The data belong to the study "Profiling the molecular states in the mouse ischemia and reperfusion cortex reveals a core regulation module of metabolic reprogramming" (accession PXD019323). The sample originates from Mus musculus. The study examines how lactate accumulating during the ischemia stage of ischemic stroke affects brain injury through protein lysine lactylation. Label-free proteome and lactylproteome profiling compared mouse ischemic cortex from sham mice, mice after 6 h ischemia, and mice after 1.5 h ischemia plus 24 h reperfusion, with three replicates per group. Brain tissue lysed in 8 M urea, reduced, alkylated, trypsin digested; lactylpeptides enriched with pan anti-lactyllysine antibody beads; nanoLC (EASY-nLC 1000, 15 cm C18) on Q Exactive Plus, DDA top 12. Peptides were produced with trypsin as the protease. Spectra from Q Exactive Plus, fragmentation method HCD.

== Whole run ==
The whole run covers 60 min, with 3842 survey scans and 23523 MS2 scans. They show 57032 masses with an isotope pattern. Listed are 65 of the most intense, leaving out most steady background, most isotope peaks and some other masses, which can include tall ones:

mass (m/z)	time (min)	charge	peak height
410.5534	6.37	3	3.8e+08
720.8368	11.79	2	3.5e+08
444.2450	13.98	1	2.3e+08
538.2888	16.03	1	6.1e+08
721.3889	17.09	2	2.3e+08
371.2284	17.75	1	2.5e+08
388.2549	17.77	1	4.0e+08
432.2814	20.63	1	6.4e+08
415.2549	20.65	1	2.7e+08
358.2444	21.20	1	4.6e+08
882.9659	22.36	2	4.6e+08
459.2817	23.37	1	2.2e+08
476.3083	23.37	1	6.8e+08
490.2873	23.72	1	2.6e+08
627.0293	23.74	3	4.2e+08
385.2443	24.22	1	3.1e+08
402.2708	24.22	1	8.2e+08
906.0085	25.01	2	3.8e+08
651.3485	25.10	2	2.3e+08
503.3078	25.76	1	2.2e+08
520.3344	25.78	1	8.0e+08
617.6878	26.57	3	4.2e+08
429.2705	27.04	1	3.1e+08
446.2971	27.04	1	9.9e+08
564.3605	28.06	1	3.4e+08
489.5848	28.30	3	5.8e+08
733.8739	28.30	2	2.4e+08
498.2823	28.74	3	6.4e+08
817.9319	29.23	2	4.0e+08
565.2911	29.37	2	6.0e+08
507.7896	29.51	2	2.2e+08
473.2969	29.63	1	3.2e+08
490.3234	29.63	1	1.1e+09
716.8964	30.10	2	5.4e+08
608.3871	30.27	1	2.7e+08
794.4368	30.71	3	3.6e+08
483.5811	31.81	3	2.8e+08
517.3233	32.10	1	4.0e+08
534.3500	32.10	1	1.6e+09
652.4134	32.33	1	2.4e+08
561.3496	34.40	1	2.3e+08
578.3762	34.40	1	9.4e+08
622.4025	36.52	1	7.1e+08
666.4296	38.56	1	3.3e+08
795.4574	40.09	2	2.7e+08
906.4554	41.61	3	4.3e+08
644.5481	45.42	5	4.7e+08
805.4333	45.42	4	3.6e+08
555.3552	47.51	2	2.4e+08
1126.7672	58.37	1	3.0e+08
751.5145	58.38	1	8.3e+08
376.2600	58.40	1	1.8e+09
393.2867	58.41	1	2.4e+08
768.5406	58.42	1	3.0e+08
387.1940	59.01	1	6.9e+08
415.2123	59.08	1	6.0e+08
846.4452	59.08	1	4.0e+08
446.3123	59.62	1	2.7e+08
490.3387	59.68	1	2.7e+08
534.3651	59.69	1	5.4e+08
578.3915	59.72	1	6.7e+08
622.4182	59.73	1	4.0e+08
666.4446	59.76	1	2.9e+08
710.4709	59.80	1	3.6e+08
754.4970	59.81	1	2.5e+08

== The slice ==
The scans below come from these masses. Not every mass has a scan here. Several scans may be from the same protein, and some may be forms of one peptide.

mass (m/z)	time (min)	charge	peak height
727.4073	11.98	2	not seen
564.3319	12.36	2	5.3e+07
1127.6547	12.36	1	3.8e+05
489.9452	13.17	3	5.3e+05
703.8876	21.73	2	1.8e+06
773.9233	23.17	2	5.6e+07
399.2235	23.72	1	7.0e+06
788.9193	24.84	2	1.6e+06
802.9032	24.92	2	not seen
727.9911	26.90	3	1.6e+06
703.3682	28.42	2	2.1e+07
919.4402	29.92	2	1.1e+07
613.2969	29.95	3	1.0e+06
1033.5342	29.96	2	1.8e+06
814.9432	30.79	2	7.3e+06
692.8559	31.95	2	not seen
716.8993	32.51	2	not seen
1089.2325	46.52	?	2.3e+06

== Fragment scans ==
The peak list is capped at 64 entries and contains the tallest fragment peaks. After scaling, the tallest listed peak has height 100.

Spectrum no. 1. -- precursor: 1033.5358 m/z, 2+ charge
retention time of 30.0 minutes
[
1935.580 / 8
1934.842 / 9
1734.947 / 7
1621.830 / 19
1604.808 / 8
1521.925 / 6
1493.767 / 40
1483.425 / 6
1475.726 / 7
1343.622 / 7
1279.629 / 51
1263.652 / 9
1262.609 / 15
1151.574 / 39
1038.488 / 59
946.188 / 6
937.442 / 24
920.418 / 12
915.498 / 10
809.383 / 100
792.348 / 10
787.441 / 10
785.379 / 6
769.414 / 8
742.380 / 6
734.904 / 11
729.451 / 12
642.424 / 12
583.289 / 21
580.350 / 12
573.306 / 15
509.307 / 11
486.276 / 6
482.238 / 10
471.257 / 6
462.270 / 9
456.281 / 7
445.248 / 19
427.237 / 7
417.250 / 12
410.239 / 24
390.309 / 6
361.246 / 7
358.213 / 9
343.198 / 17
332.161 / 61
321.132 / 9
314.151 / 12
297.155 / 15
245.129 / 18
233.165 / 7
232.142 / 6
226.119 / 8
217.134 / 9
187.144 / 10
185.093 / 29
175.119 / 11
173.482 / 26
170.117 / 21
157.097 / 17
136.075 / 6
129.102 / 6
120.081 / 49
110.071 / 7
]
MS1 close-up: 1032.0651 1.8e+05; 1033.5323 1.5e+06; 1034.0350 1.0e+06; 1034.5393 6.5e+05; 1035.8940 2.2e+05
Peak assignments: 175.119 y(1) +R | 232.142 y(2) +G | 482.238 y(4) +SY | 583.289 y(5) +T | 809.383 y(7) +PE | 937.442 y(8) +Q | 1038.488 y(9) +T | 1151.574 y(10) +L | 1279.629 y(11) +Q | 1493.767 y(12) +K[+86.0368] | 1621.830 y(13) +Q | 185.093 b(2) +SP | 332.161 b(3) +F | 445.248 b(4) +L | 573.306 b(5) +Q | 787.441 b(6) +K[+86.0368] | 915.498 b(7) +Q | 792.348 y(7)-NH3 | 920.418 y(8)-NH3 | 1262.609 y(11)-NH3 | 1604.808 y(13)-NH3 | 314.151 b(3)-H2O | 427.237 b(4)-H2O | 157.097 a(2) | 417.250 a(4) | 217.134 int(PF-CO) | 226.119 int(QP) | 245.129 int(PF) | 343.198 int(QK[+86.0368]) | 358.213 int(PFL) | 456.281 int(LQK[+86.0368]) | 471.257 int(QK[+86.0368]Q) | 486.276 int(PFLQ) | 120.081 F immonium | 136.075 Y immonium
Putative peptide: SPFLQK[+86.0368]QLTQPETSYGR [90%]
From: Drebrin-like protein (Dbnl, Q62418)

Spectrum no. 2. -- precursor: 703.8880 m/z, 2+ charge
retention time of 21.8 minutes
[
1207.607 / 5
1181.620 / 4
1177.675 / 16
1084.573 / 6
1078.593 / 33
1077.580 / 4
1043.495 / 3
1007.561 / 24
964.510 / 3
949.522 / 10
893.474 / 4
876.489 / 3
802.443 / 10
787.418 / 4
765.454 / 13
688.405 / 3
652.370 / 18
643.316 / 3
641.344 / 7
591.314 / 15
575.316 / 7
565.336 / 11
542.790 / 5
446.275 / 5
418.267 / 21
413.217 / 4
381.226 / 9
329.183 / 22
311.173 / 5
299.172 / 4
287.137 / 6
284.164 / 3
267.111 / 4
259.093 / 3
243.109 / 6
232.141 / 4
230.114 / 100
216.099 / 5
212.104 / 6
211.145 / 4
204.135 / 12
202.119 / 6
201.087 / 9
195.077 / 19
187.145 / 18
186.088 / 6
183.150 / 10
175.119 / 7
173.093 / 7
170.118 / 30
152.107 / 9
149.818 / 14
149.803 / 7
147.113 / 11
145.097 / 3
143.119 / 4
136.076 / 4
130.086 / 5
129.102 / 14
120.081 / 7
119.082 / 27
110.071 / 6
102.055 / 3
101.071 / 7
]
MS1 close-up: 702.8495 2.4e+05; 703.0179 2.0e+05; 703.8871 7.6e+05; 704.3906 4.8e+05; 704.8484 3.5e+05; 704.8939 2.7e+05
Peak assignments: 147.113 y(1) +K | 204.135 y(2) +G | 418.267 y(3) +K[+86.0368] | 565.336 y(4) +F | 652.370 y(5) +S | 765.454 y(6) +L | 1007.561 y(9) +GGQ | 1078.593 y(10) +A | 230.114 b(2) +TQ | 329.183 b(3) +V | 129.102 y(1)-H2O | 130.086 y(1)-NH3 | 876.489 y(7)-NH3 | 212.104 b(2)-H2O | 311.173 b(3)-H2O | 202.119 a(2) | 186.088 int(GQ) | 243.109 int(GGQ) | 299.172 int(QVA) | 101.071 Q immonium | 120.081 F immonium
Putative peptide: TQVAGGQLSFK[+86.0368]GK [90%]
From: Ran GTPase-activating protein 1 (Rangap1, P46061)

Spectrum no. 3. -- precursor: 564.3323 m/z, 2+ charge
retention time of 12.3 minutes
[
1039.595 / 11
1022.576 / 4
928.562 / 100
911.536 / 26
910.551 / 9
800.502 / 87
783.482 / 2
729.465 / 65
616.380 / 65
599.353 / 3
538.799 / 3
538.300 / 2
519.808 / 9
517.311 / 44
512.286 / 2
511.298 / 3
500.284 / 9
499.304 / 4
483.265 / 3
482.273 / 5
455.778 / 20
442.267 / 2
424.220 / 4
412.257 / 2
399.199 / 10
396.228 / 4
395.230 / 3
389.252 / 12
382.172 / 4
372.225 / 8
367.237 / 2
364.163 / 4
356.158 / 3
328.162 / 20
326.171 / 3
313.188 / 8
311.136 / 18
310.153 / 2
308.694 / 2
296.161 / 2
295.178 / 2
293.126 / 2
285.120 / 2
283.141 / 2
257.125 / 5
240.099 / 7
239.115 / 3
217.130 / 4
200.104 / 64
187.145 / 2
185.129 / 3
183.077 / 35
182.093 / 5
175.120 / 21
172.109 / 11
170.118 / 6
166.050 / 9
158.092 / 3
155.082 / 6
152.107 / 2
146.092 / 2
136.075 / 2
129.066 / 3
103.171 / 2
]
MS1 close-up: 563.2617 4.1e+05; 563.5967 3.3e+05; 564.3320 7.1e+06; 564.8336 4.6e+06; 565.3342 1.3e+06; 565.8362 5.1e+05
Peak assignments: 175.120 y(1) +R | 389.252 y(2) +K[+86.0368] | 517.311 y(3) +Q | 616.380 y(4) +V | 308.694 y(4)²⁺ | 729.465 y(5) +L | 800.502 y(6) +A | 928.562 y(7) +Q | 200.104 b(2) +AQ | 328.162 b(3) +Q | 399.199 b(4) +A | 512.286 b(5) +L | 158.092 y(1)-NH3 | 372.225 y(2)-NH3 | 499.304 y(3)-H2O | 500.284 y(3)-NH3 | 599.353 y(4)-NH3 | 783.482 y(6)-NH3 | 911.536 y(7)-NH3 | 1039.595 y(8)-NH3 | 182.093 b(2)-H2O | 183.077 b(2)-NH3 | 310.153 b(3)-H2O | 311.136 b(3)-NH3 | 382.172 b(4)-NH3 | 172.109 a(2) | 185.129 int(AL) | 257.125 int(QQ) | 313.188 int(QAL) | 412.257 int(QALV) | 442.267 int(VQK[+86.0368])
Putative peptide: AQQALVQK[+86.0368]R [90%]
From: ATP synthase peripheral stalk subunit b, mitochondrial (Atp5pb, Q9CQQ7)

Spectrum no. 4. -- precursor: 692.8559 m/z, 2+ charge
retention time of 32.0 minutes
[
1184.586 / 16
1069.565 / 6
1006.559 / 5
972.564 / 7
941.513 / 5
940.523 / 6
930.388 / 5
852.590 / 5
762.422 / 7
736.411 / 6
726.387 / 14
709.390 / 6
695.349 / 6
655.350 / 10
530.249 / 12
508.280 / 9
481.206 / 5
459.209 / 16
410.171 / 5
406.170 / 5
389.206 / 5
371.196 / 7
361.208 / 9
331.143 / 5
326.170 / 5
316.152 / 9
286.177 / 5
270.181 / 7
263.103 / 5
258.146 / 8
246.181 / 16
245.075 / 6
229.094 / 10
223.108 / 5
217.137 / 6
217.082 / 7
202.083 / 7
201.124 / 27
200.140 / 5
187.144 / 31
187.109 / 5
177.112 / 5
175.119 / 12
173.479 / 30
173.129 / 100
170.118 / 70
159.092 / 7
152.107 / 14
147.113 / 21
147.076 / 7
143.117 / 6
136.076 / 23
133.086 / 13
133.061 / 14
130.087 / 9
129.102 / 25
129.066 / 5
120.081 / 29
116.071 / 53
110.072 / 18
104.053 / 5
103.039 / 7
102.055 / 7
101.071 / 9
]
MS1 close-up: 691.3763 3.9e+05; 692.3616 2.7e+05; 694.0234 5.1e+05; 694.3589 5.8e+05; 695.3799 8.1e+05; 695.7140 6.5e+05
Peak assignments: 147.113 y(1) +K | 246.181 y(2) +V | 361.208 y(3) +D | 508.280 y(4) +F | 655.350 y(5) +F | 726.387 y(6) +A | 940.523 y(7) +K[+86.0368] | 1069.565 y(8) +E | 1184.586 y(9) +D | 201.124 b(2) +TV | 316.152 b(3) +D | 129.102 y(1)-H2O | 130.087 y(1)-NH3 | 173.129 a(2) | 410.171 int(FFD) | 459.209 int(DEK[+86.0368]) | 530.249 int(DEK[+86.0368]A) | 102.055 E immonium | 120.081 F immonium
Putative peptide: TVDEK[+86.0368]AFFDVK [90%]
From: Myotubularin-related protein 5 (Sbf1, Q6ZPE2)

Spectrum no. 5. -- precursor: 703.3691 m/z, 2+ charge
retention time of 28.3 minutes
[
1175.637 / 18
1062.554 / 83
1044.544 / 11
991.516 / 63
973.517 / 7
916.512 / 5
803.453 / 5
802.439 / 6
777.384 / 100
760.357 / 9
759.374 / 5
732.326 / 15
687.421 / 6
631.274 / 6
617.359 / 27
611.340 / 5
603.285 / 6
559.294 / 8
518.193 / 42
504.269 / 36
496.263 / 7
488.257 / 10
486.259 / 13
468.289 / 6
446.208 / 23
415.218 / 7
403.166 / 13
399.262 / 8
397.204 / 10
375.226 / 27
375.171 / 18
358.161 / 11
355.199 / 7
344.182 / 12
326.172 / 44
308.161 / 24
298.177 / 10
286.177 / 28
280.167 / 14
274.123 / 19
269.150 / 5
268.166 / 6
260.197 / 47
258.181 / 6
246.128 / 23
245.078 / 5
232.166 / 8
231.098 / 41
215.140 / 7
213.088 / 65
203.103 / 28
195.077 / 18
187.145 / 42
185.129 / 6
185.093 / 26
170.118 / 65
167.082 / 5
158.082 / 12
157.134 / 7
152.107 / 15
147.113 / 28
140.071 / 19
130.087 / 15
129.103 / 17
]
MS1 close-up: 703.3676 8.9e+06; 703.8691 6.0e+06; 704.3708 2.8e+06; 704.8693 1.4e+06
Peak assignments: 147.113 y(1) +K | 260.197 y(2) +L | 375.226 y(3) +D | 504.269 y(4) +E | 777.384 y(6) +C[+57.0215]I | 991.516 y(7) +K[+86.0368] | 496.263 y(7)²⁺ | 1062.554 y(8) +A | 1175.637 y(9) +I | 231.098 b(2) +ET | 344.182 b(3) +I | 415.218 b(4) +A | 129.103 y(1)-H2O | 130.087 y(1)-NH3 | 486.259 y(4)-H2O | 759.374 y(6)-H2O | 760.357 y(6)-NH3 | 1044.544 y(8)-H2O | 213.088 b(2)-H2O | 326.172 b(3)-H2O | 611.340 b(5)-H2O | 203.103 a(2) | 157.134 int(IA-CO) | 185.129 int(IA) | 187.145 int(TI-CO) | 215.140 int(TI) | 245.078 int(ED) | 246.128 int(C[+57.0215]I-CO) | 258.181 int(AK[+86.0368]-CO) | 274.123 int(C[+57.0215]I) | 286.177 int(AK[+86.0368]) | 358.161 int(IED) | 375.171 int(K[+86.0368]C[+57.0215]) | 399.262 int(IAK[+86.0368]) | 403.166 int(C[+57.0215]IE) | 446.208 int(AK[+86.0368]C[+57.0215]) | 488.257 int(K[+86.0368]C[+57.0215]I) | 518.193 int(C[+57.0215]IED) | 559.294 int(IAK[+86.0368]C[+57.0215])
Putative peptide: ETIAK[+86.0368]C[+57.0215]IEDLK [90%]
From: ATP synthase peripheral stalk subunit b, mitochondrial (Atp5pb, Q9CQQ7)

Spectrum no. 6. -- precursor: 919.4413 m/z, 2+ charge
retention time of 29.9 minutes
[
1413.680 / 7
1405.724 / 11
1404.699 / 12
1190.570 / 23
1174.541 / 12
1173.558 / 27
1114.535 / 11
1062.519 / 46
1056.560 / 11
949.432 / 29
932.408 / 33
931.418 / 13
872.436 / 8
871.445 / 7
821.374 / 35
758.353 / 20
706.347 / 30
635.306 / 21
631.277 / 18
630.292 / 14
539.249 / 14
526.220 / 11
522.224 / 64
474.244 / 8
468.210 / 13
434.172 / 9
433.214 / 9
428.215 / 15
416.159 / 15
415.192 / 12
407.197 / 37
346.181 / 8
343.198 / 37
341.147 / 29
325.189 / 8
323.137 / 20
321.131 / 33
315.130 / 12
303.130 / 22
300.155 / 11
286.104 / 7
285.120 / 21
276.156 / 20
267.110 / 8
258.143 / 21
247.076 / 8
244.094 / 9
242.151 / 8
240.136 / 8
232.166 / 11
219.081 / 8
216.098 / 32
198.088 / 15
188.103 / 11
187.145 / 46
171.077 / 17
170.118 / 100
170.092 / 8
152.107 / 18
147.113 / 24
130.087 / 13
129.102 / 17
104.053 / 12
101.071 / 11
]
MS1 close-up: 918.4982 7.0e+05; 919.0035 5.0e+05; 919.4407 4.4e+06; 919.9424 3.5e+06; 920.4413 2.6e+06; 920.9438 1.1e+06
Peak assignments: 147.113 y(1) +K | 276.156 y(2) +E | 407.197 y(3) +M | 522.224 y(4) +D | 635.306 y(5) +I | 706.347 y(6) +A | 821.374 y(7) +D | 949.432 y(8) +Q | 1062.519 y(9) +I | 1190.570 y(10) +Q | 1404.699 y(11) +K[+86.0368] | 216.098 b(2) +QS | 303.130 b(3) +S | 434.172 b(4) +M | 129.102 y(1)-H2O | 130.087 y(1)-NH3 | 258.143 y(2)-H2O | 931.418 y(8)-H2O | 932.408 y(8)-NH3 | 1173.558 y(10)-NH3 | 198.088 b(2)-H2O | 285.120 b(3)-H2O | 286.104 b(3)-NH3 | 416.159 b(4)-H2O | 630.292 b(5)-H2O | 631.277 b(5)-NH3 | 758.353 b(6)-H2O | 871.445 b(7)-H2O | 1413.680 b(12)-H2O | 101.071 a(1) | 188.103 a(2) | 219.081 int(SM) | 242.151 int(QI) | 244.094 int(QD) | 247.076 int(DM) | 300.155 int(DAI) | 315.130 int(QDA) | 343.198 int(K[+86.0368]Q) | 346.181 int(MK[+86.0368]) | 428.215 int(IQDA) | 433.214 int(SMK[+86.0368]) | 104.053 M immonium
Putative peptide: QSSMK[+86.0368]QIQDAIDMEK [90%]
From: ATP synthase peripheral stalk subunit b, mitochondrial (Atp5pb, Q9CQQ7)

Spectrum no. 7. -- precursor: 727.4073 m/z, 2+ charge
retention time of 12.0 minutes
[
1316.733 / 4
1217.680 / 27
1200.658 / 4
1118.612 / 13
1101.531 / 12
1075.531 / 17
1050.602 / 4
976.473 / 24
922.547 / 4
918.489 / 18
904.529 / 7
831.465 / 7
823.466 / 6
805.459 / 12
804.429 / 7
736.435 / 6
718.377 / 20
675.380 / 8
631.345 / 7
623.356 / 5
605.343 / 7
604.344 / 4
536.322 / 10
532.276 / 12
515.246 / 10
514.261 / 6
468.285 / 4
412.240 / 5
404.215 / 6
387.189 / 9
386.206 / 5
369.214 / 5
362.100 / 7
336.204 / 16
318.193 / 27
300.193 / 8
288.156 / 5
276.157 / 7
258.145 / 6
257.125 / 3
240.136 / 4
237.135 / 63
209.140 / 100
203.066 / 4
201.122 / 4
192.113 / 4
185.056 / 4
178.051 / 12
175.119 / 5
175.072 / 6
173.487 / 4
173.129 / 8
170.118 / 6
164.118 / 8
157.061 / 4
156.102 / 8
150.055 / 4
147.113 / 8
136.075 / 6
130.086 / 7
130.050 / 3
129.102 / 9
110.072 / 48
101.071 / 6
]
Peak assignments: 147.113 y(1) +K | 276.157 y(2) +E | 404.215 y(3) +Q | 532.276 y(4) +Q | 631.345 y(5) +V | 718.377 y(6) +S | 831.465 y(7) +I | 918.489 y(8) +S | 1118.612 y(9) +K[+72.0211] | 1217.680 y(10) +V | 1316.733 y(11) +V | 237.135 b(2) +HV | 336.204 b(3) +V | 536.322 b(4) +K[+72.0211] | 623.356 b(5) +S | 736.435 b(6) +I | 823.466 b(7) +S | 412.240 b(7)²⁺ | 922.547 b(8) +V | 1050.602 b(9) +Q | 129.102 y(1)-H2O | 130.086 y(1)-NH3 | 258.145 y(2)-H2O | 386.206 y(3)-H2O | 387.189 y(3)-NH3 | 514.261 y(4)-H2O | 515.246 y(4)-NH3 | 1200.658 y(10)-NH3 | 318.193 b(3)-H2O | 605.343 b(5)-H2O | 805.459 b(7)-H2O | 904.529 b(8)-H2O | 209.140 a(2) | 173.129 int(SI-CO) | 201.122 int(SI) | 257.125 int(QQ) | 288.156 int(K[+72.0211]S) | 300.193 int(VK[+72.0211]) | 101.071 Q immonium | 110.072 H immonium
Putative peptide: HVVK[+72.0211]SISVQQEK [90%]
From: ATP synthase peripheral stalk subunit b, mitochondrial (Atp5pb, Q9CQQ7)

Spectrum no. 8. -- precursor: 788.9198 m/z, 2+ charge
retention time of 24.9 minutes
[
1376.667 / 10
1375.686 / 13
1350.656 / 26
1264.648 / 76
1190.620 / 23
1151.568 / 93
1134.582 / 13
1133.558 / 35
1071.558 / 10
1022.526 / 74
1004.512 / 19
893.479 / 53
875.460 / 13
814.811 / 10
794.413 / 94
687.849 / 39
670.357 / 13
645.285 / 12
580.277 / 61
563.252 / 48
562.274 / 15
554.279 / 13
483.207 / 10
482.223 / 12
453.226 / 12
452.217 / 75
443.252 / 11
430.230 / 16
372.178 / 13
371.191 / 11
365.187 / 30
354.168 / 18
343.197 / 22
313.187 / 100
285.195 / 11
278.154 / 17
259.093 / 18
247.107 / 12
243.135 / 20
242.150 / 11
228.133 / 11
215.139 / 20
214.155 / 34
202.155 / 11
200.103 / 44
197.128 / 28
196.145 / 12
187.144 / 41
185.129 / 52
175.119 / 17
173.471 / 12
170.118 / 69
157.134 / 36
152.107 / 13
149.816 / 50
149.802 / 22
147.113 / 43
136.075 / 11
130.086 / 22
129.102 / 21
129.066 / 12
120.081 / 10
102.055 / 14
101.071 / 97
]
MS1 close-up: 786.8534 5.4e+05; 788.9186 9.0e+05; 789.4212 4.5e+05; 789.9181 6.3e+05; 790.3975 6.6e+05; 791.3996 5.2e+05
Peak assignments: 147.113 y(1) +K | 278.154 y(2) +M | 365.187 y(3) +S | 452.217 y(4) +S | 580.277 y(5) +Q | 794.413 y(6) +K[+86.0368] | 893.479 y(7) +V | 1022.526 y(8) +E | 1151.568 y(9) +E | 1264.648 y(10) +L | 185.129 b(2) +IA | 313.187 b(3) +Q | 129.102 y(1)-H2O | 130.086 y(1)-NH3 | 563.252 y(5)-NH3 | 875.460 y(7)-H2O | 1004.512 y(8)-H2O | 1133.558 y(9)-H2O | 1375.686 y(11)-NH3 | 687.849 y(11)-H2O²⁺ | 157.134 a(2) | 285.195 a(3) | 200.103 int(AQ) | 214.155 int(QL-CO) | 215.139 int(LE-CO) | 242.150 int(QL) | 243.135 int(LE) | 259.093 int(EE) | 343.197 int(K[+86.0368]Q) | 354.168 int(LEE-H2O) | 371.191 int(QLE) | 372.178 int(LEE) | 430.230 int(K[+86.0368]QS) | 443.252 int(EVK[+86.0368]) | 101.071 Q immonium | 102.055 E immonium
Putative peptide: IAQLEEVK[+86.0368]QSSMK [90%]
From: ATP synthase peripheral stalk subunit b, mitochondrial (Atp5pb, Q9CQQ7)

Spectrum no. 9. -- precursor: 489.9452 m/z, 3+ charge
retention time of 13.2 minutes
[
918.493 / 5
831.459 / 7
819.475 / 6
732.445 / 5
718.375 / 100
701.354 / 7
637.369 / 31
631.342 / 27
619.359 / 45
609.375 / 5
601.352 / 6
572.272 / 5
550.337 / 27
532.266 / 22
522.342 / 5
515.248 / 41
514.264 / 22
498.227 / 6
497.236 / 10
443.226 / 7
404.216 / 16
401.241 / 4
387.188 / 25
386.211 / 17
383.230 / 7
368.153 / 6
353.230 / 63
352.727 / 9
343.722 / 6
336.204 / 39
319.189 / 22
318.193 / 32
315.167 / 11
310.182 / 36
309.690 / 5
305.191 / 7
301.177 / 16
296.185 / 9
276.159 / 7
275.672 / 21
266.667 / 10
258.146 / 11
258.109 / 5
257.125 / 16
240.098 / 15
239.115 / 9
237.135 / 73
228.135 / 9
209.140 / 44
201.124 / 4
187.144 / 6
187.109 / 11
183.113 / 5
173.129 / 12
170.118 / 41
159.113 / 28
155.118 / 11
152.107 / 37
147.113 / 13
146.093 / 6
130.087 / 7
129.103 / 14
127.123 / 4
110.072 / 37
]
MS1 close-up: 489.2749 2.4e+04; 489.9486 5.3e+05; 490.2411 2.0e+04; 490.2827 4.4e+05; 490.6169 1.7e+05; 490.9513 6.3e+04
Against scan 7, the neutral mass is about 14.01 Da heavier. Shared peaks include that scan's b(3), y(1), y(2), y(3), y(5), y(6), y(7) and y(8). Moved by the same mass: scan 7's b(4) to 550.337, b(5) to 637.369.
Peak assignments: 147.113 y(1) +K | 276.159 y(2) +E | 404.216 y(3) +Q | 631.342 y(5) +VQ | 718.375 y(6) +S | 831.459 y(7) +I | 918.493 y(8) +S | 237.135 b(2) +HV | 336.204 b(3) +V | 550.337 b(4) +K[+86.0368] | 275.672 b(4)²⁺ | 637.369 b(5) +S | 319.189 b(5)²⁺ | 129.103 y(1)-H2O | 130.087 y(1)-NH3 | 258.146 y(2)-H2O | 387.188 y(3)-NH3 | 514.264 y(4)-H2O | 515.248 y(4)-NH3 | 701.354 y(6)-NH3 | 318.193 b(3)-H2O | 266.667 b(4)-H2O²⁺ | 619.359 b(5)-H2O | 310.182 b(5)-H2O²⁺ | 732.445 b(6)-H2O | 819.475 b(7)-H2O | 209.140 a(2) | 522.342 a(4) | 609.375 a(5) | 159.113 int(SV-CO) | 173.129 int(SI-CO) | 183.113 int(SI-H2O) | 187.109 int(SV) | 201.124 int(SI) | 228.135 int(VQ) | 240.098 int(QE-H2O) | 257.125 int(QQ) | 258.109 int(QE) | 315.167 int(SVQ) | 383.230 int(VK[+86.0368]S-H2O) | 401.241 int(VK[+86.0368]S) | 443.226 int(SVQQ) | 110.072 H immonium
Putative peptide: HVVK[+86.0368]SISVQQEK [90%]
From: ATP synthase peripheral stalk subunit b, mitochondrial (Atp5pb, Q9CQQ7)

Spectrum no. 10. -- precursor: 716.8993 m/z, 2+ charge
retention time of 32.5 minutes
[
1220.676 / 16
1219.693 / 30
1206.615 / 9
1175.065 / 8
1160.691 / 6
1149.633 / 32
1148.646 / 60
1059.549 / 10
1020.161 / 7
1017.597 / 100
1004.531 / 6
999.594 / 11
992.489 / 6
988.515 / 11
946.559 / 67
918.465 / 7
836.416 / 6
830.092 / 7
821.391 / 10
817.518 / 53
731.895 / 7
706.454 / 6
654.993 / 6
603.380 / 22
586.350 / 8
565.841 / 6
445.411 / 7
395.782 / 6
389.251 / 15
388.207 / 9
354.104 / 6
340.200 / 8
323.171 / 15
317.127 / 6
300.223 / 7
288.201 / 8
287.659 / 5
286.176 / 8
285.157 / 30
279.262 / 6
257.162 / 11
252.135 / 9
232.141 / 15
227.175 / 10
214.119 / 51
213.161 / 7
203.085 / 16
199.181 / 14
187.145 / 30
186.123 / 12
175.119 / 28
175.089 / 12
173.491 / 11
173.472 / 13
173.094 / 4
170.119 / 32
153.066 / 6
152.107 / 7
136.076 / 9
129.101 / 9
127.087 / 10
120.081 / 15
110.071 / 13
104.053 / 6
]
Peak assignments: 175.119 y(1) +R | 288.201 y(2) +L | 389.251 y(3) +T | 603.380 y(4) +K[+86.0368] | 817.518 y(6) +TL | 946.559 y(7) +E | 1017.597 y(8) +A | 1148.646 y(9) +M | 1219.693 y(10) +A | 214.119 b(3) +GGV | 285.157 b(4) +A | 586.350 y(4)-NH3 | 999.594 y(8)-H2O | 186.123 a(3) | 257.162 a(4) | 175.089 int(AM-CO) | 203.085 int(AM) | 104.053 M immonium
Putative peptide: GGVAMAETLK[+86.0368]TLR [90%]
From: Ran GTPase-activating protein 1 (Rangap1, P46061)

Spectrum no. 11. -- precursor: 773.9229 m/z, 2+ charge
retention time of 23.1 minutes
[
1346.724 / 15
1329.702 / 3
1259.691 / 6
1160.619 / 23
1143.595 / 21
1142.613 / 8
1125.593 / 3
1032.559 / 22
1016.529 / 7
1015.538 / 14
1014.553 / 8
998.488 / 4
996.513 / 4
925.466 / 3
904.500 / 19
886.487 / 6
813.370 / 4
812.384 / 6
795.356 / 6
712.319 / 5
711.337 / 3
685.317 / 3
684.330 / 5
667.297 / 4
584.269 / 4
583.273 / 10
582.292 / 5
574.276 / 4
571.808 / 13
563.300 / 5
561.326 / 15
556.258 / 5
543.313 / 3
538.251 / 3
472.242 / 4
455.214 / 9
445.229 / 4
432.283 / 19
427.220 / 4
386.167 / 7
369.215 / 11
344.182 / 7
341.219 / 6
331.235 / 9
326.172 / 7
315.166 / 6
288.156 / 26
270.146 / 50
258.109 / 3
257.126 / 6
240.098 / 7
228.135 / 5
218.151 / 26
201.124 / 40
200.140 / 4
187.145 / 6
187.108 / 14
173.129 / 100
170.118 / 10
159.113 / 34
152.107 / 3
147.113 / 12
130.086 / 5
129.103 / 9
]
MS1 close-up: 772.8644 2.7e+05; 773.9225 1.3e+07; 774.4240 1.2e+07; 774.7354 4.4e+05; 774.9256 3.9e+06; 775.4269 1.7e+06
Peak assignments: 147.113 y(1) +K | 218.151 y(2) +A | 331.235 y(3) +I | 432.283 y(4) +T | 561.326 y(5) +E | 904.500 y(7) +EK[+86.0368] | 1032.559 y(8) +Q | 1160.619 y(9) +Q | 1259.691 y(10) +V | 1346.724 y(11) +S | 201.124 b(2) +SI | 288.156 b(3) +S | 1329.702 b(11) | 129.103 y(1)-H2O | 130.086 y(1)-NH3 | 200.140 y(2)-H2O | 543.313 y(5)-H2O | 886.487 y(7)-H2O | 1014.553 y(8)-H2O | 1015.538 y(8)-NH3 | 1142.613 y(9)-H2O | 1143.595 y(9)-NH3 | 571.808 y(9)-H2O²⁺ | 270.146 b(3)-H2O | 369.215 b(4)-H2O | 173.129 a(2) | 159.113 int(SV-CO) | 187.108 int(SV) | 228.135 int(VQ) | 240.098 int(QE-H2O) | 257.126 int(QQ) | 258.109 int(QE) | 315.166 int(SVQ) | 326.172 int(EK[+86.0368]-H2O) | 344.182 int(EK[+86.0368]) | 386.167 int(QQE) | 427.220 int(K[+86.0368]ET-H2O) | 445.229 int(K[+86.0368]ET) | 472.242 int(QEK[+86.0368]) | 574.276 int(EK[+86.0368]ET)
Putative peptide: SISVQQEK[+86.0368]ETIAK [90%]
From: ATP synthase peripheral stalk subunit b, mitochondrial (Atp5pb, Q9CQQ7)

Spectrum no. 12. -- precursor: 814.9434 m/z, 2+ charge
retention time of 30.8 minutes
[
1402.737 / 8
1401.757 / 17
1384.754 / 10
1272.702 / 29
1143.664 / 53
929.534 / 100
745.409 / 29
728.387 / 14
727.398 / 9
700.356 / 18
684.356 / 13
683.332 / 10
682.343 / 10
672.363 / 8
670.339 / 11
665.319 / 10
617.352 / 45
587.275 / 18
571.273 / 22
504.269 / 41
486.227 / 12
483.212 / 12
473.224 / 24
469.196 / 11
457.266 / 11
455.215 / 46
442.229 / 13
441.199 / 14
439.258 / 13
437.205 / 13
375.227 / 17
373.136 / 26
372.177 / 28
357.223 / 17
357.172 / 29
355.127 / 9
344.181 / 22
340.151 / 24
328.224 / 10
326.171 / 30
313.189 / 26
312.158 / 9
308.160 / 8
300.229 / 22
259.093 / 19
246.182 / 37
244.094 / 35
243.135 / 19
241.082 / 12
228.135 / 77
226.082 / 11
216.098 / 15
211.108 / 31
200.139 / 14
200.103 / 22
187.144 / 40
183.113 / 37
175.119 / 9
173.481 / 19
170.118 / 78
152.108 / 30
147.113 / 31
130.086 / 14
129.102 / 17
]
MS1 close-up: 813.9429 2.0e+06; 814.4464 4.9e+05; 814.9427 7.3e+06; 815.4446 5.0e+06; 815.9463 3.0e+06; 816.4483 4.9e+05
Peak assignments: 147.113 y(1) +K | 246.182 y(2) +V | 375.227 y(3) +E | 504.269 y(4) +E | 617.352 y(5) +L | 745.409 y(6) +Q | 929.534 y(8) +IA | 1143.664 y(9) +K[+86.0368] | 1272.702 y(10) +E | 1401.757 y(11) +E | 228.135 b(2) +LN | 357.172 b(3) +E | 486.227 b(4) +E | 700.356 b(5) +K[+86.0368] | 129.102 y(1)-H2O | 130.086 y(1)-NH3 | 727.398 y(6)-H2O | 728.387 y(6)-NH3 | 211.108 b(2)-NH3 | 340.151 b(3)-NH3 | 469.196 b(4)-NH3 | 682.343 b(5)-H2O | 683.332 b(5)-NH3 | 200.139 a(2) | 672.363 a(5) | 200.103 int(AQ) | 216.098 int(NE-CO) | 226.082 int(NE-H2O) | 241.082 int(EE-H2O) | 243.135 int(LE) | 244.094 int(NE) | 259.093 int(EE) | 300.229 int(K[+86.0368]I-CO) | 313.189 int(IAQ) | 326.171 int(EK[+86.0368]-H2O) | 328.224 int(K[+86.0368]I) | 344.181 int(EK[+86.0368]) | 355.127 int(NEE-H2O) | 372.177 int(LEE) | 373.136 int(NEE) | 439.258 int(EK[+86.0368]I-H2O) | 442.229 int(AQLE) | 455.215 int(EEK[+86.0368]-H2O) | 457.266 int(EK[+86.0368]I) | 473.224 int(EEK[+86.0368])
Putative peptide: LNEEK[+86.0368]IAQLEEVK [90%]
From: ATP synthase peripheral stalk subunit b, mitochondrial (Atp5pb, Q9CQQ7)

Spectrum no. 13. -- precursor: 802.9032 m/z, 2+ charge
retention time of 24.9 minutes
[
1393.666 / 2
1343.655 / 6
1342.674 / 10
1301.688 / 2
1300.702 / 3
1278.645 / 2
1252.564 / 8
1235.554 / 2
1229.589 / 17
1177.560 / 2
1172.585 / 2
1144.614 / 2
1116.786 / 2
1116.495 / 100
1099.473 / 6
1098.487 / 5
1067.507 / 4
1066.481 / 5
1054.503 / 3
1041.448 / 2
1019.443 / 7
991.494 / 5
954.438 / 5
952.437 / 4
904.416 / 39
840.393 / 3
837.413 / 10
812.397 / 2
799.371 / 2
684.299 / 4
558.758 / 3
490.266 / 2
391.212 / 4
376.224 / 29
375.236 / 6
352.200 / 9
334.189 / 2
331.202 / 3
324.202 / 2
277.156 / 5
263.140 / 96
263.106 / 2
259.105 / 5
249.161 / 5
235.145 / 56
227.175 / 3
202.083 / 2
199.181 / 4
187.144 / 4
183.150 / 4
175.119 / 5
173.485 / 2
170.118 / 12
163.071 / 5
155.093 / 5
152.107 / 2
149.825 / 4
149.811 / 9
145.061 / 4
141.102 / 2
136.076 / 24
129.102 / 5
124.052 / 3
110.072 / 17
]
Peak assignments: 163.071 y(2) +SG | 904.416 y(10) | 1019.443 y(11) +D | 1116.495 y(12) +P | 558.758 y(12)²⁺ | 1229.589 y(13) +L | 1342.674 y(14) +L | 263.140 b(2) +VY | 376.224 b(3) +L | 1172.585 b(10) | 145.061 y(2)-H2O | 202.083 y(3)-H2O | 259.105 y(4)-H2O | 1098.487 y(12)-H2O | 1099.473 y(12)-NH3 | 235.145 a(2) | 199.181 int(LL-CO) | 227.175 int(LL) | 249.161 int(YL-CO) | 277.156 int(YL) | 684.299 int(PDGREE) | 136.076 Y immonium
Putative peptide: VYLLPDGREEGVGGSG [90%]
From: Myotubularin-related protein 5 (Sbf1, Q6ZPE2)

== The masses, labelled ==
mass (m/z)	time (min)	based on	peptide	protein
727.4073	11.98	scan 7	HVVK[+72.0211]SISVQQEK	Atp5pb
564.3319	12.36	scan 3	AQQALVQK[+86.0368]R	Atp5pb
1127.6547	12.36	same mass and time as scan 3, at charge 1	AQQALVQK[+86.0368]R	Atp5pb
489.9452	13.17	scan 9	HVVK[+86.0368]SISVQQEK	Atp5pb
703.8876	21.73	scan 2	TQVAGGQLSFK[+86.0368]GK	Rangap1
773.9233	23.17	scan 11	SISVQQEK[+86.0368]ETIAK	Atp5pb
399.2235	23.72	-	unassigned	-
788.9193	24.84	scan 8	IAQLEEVK[+86.0368]QSSMK	Atp5pb
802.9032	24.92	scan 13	VYLLPDGREEGVGGSG	Sbf1
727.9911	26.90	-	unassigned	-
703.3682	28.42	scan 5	ETIAK[+86.0368]C[+57.0215]IEDLK	Atp5pb
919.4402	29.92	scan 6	QSSMK[+86.0368]QIQDAIDMEK	Atp5pb
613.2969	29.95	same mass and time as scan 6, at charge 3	QSSMK[+86.0368]QIQDAIDMEK	Atp5pb
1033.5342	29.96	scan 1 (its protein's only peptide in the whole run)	SPFLQK[+86.0368]QLTQPETSYGR	Dbnl (rests on one peptide)
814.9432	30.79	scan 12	LNEEK[+86.0368]IAQLEEVK	Atp5pb
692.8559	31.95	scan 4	TVDEK[+86.0368]AFFDVK	Sbf1
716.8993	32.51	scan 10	GGVAMAETLK[+86.0368]TLR	Rangap1
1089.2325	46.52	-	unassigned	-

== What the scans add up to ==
- Scans 2 and 10: 2 peptides of Ran GTPase-activating protein 1 (Rangap1, P46061). These scans cover residues 16-28 and 252-264 of its 589 residues.
- Scans 3, 5, 6, 7, 8, 9, 11 and 12: 7 peptides of ATP synthase peripheral stalk subunit b, mitochondrial (Atp5pb, Q9CQQ7). These scans cover residues 127-163 and 222-244 of its 256 residues.
- Scans 4 and 13: 2 peptides of Myotubularin-related protein 5 (Sbf1, Q6ZPE2). These scans cover residues 902-917 and 1827-1837 of its 1867 residues.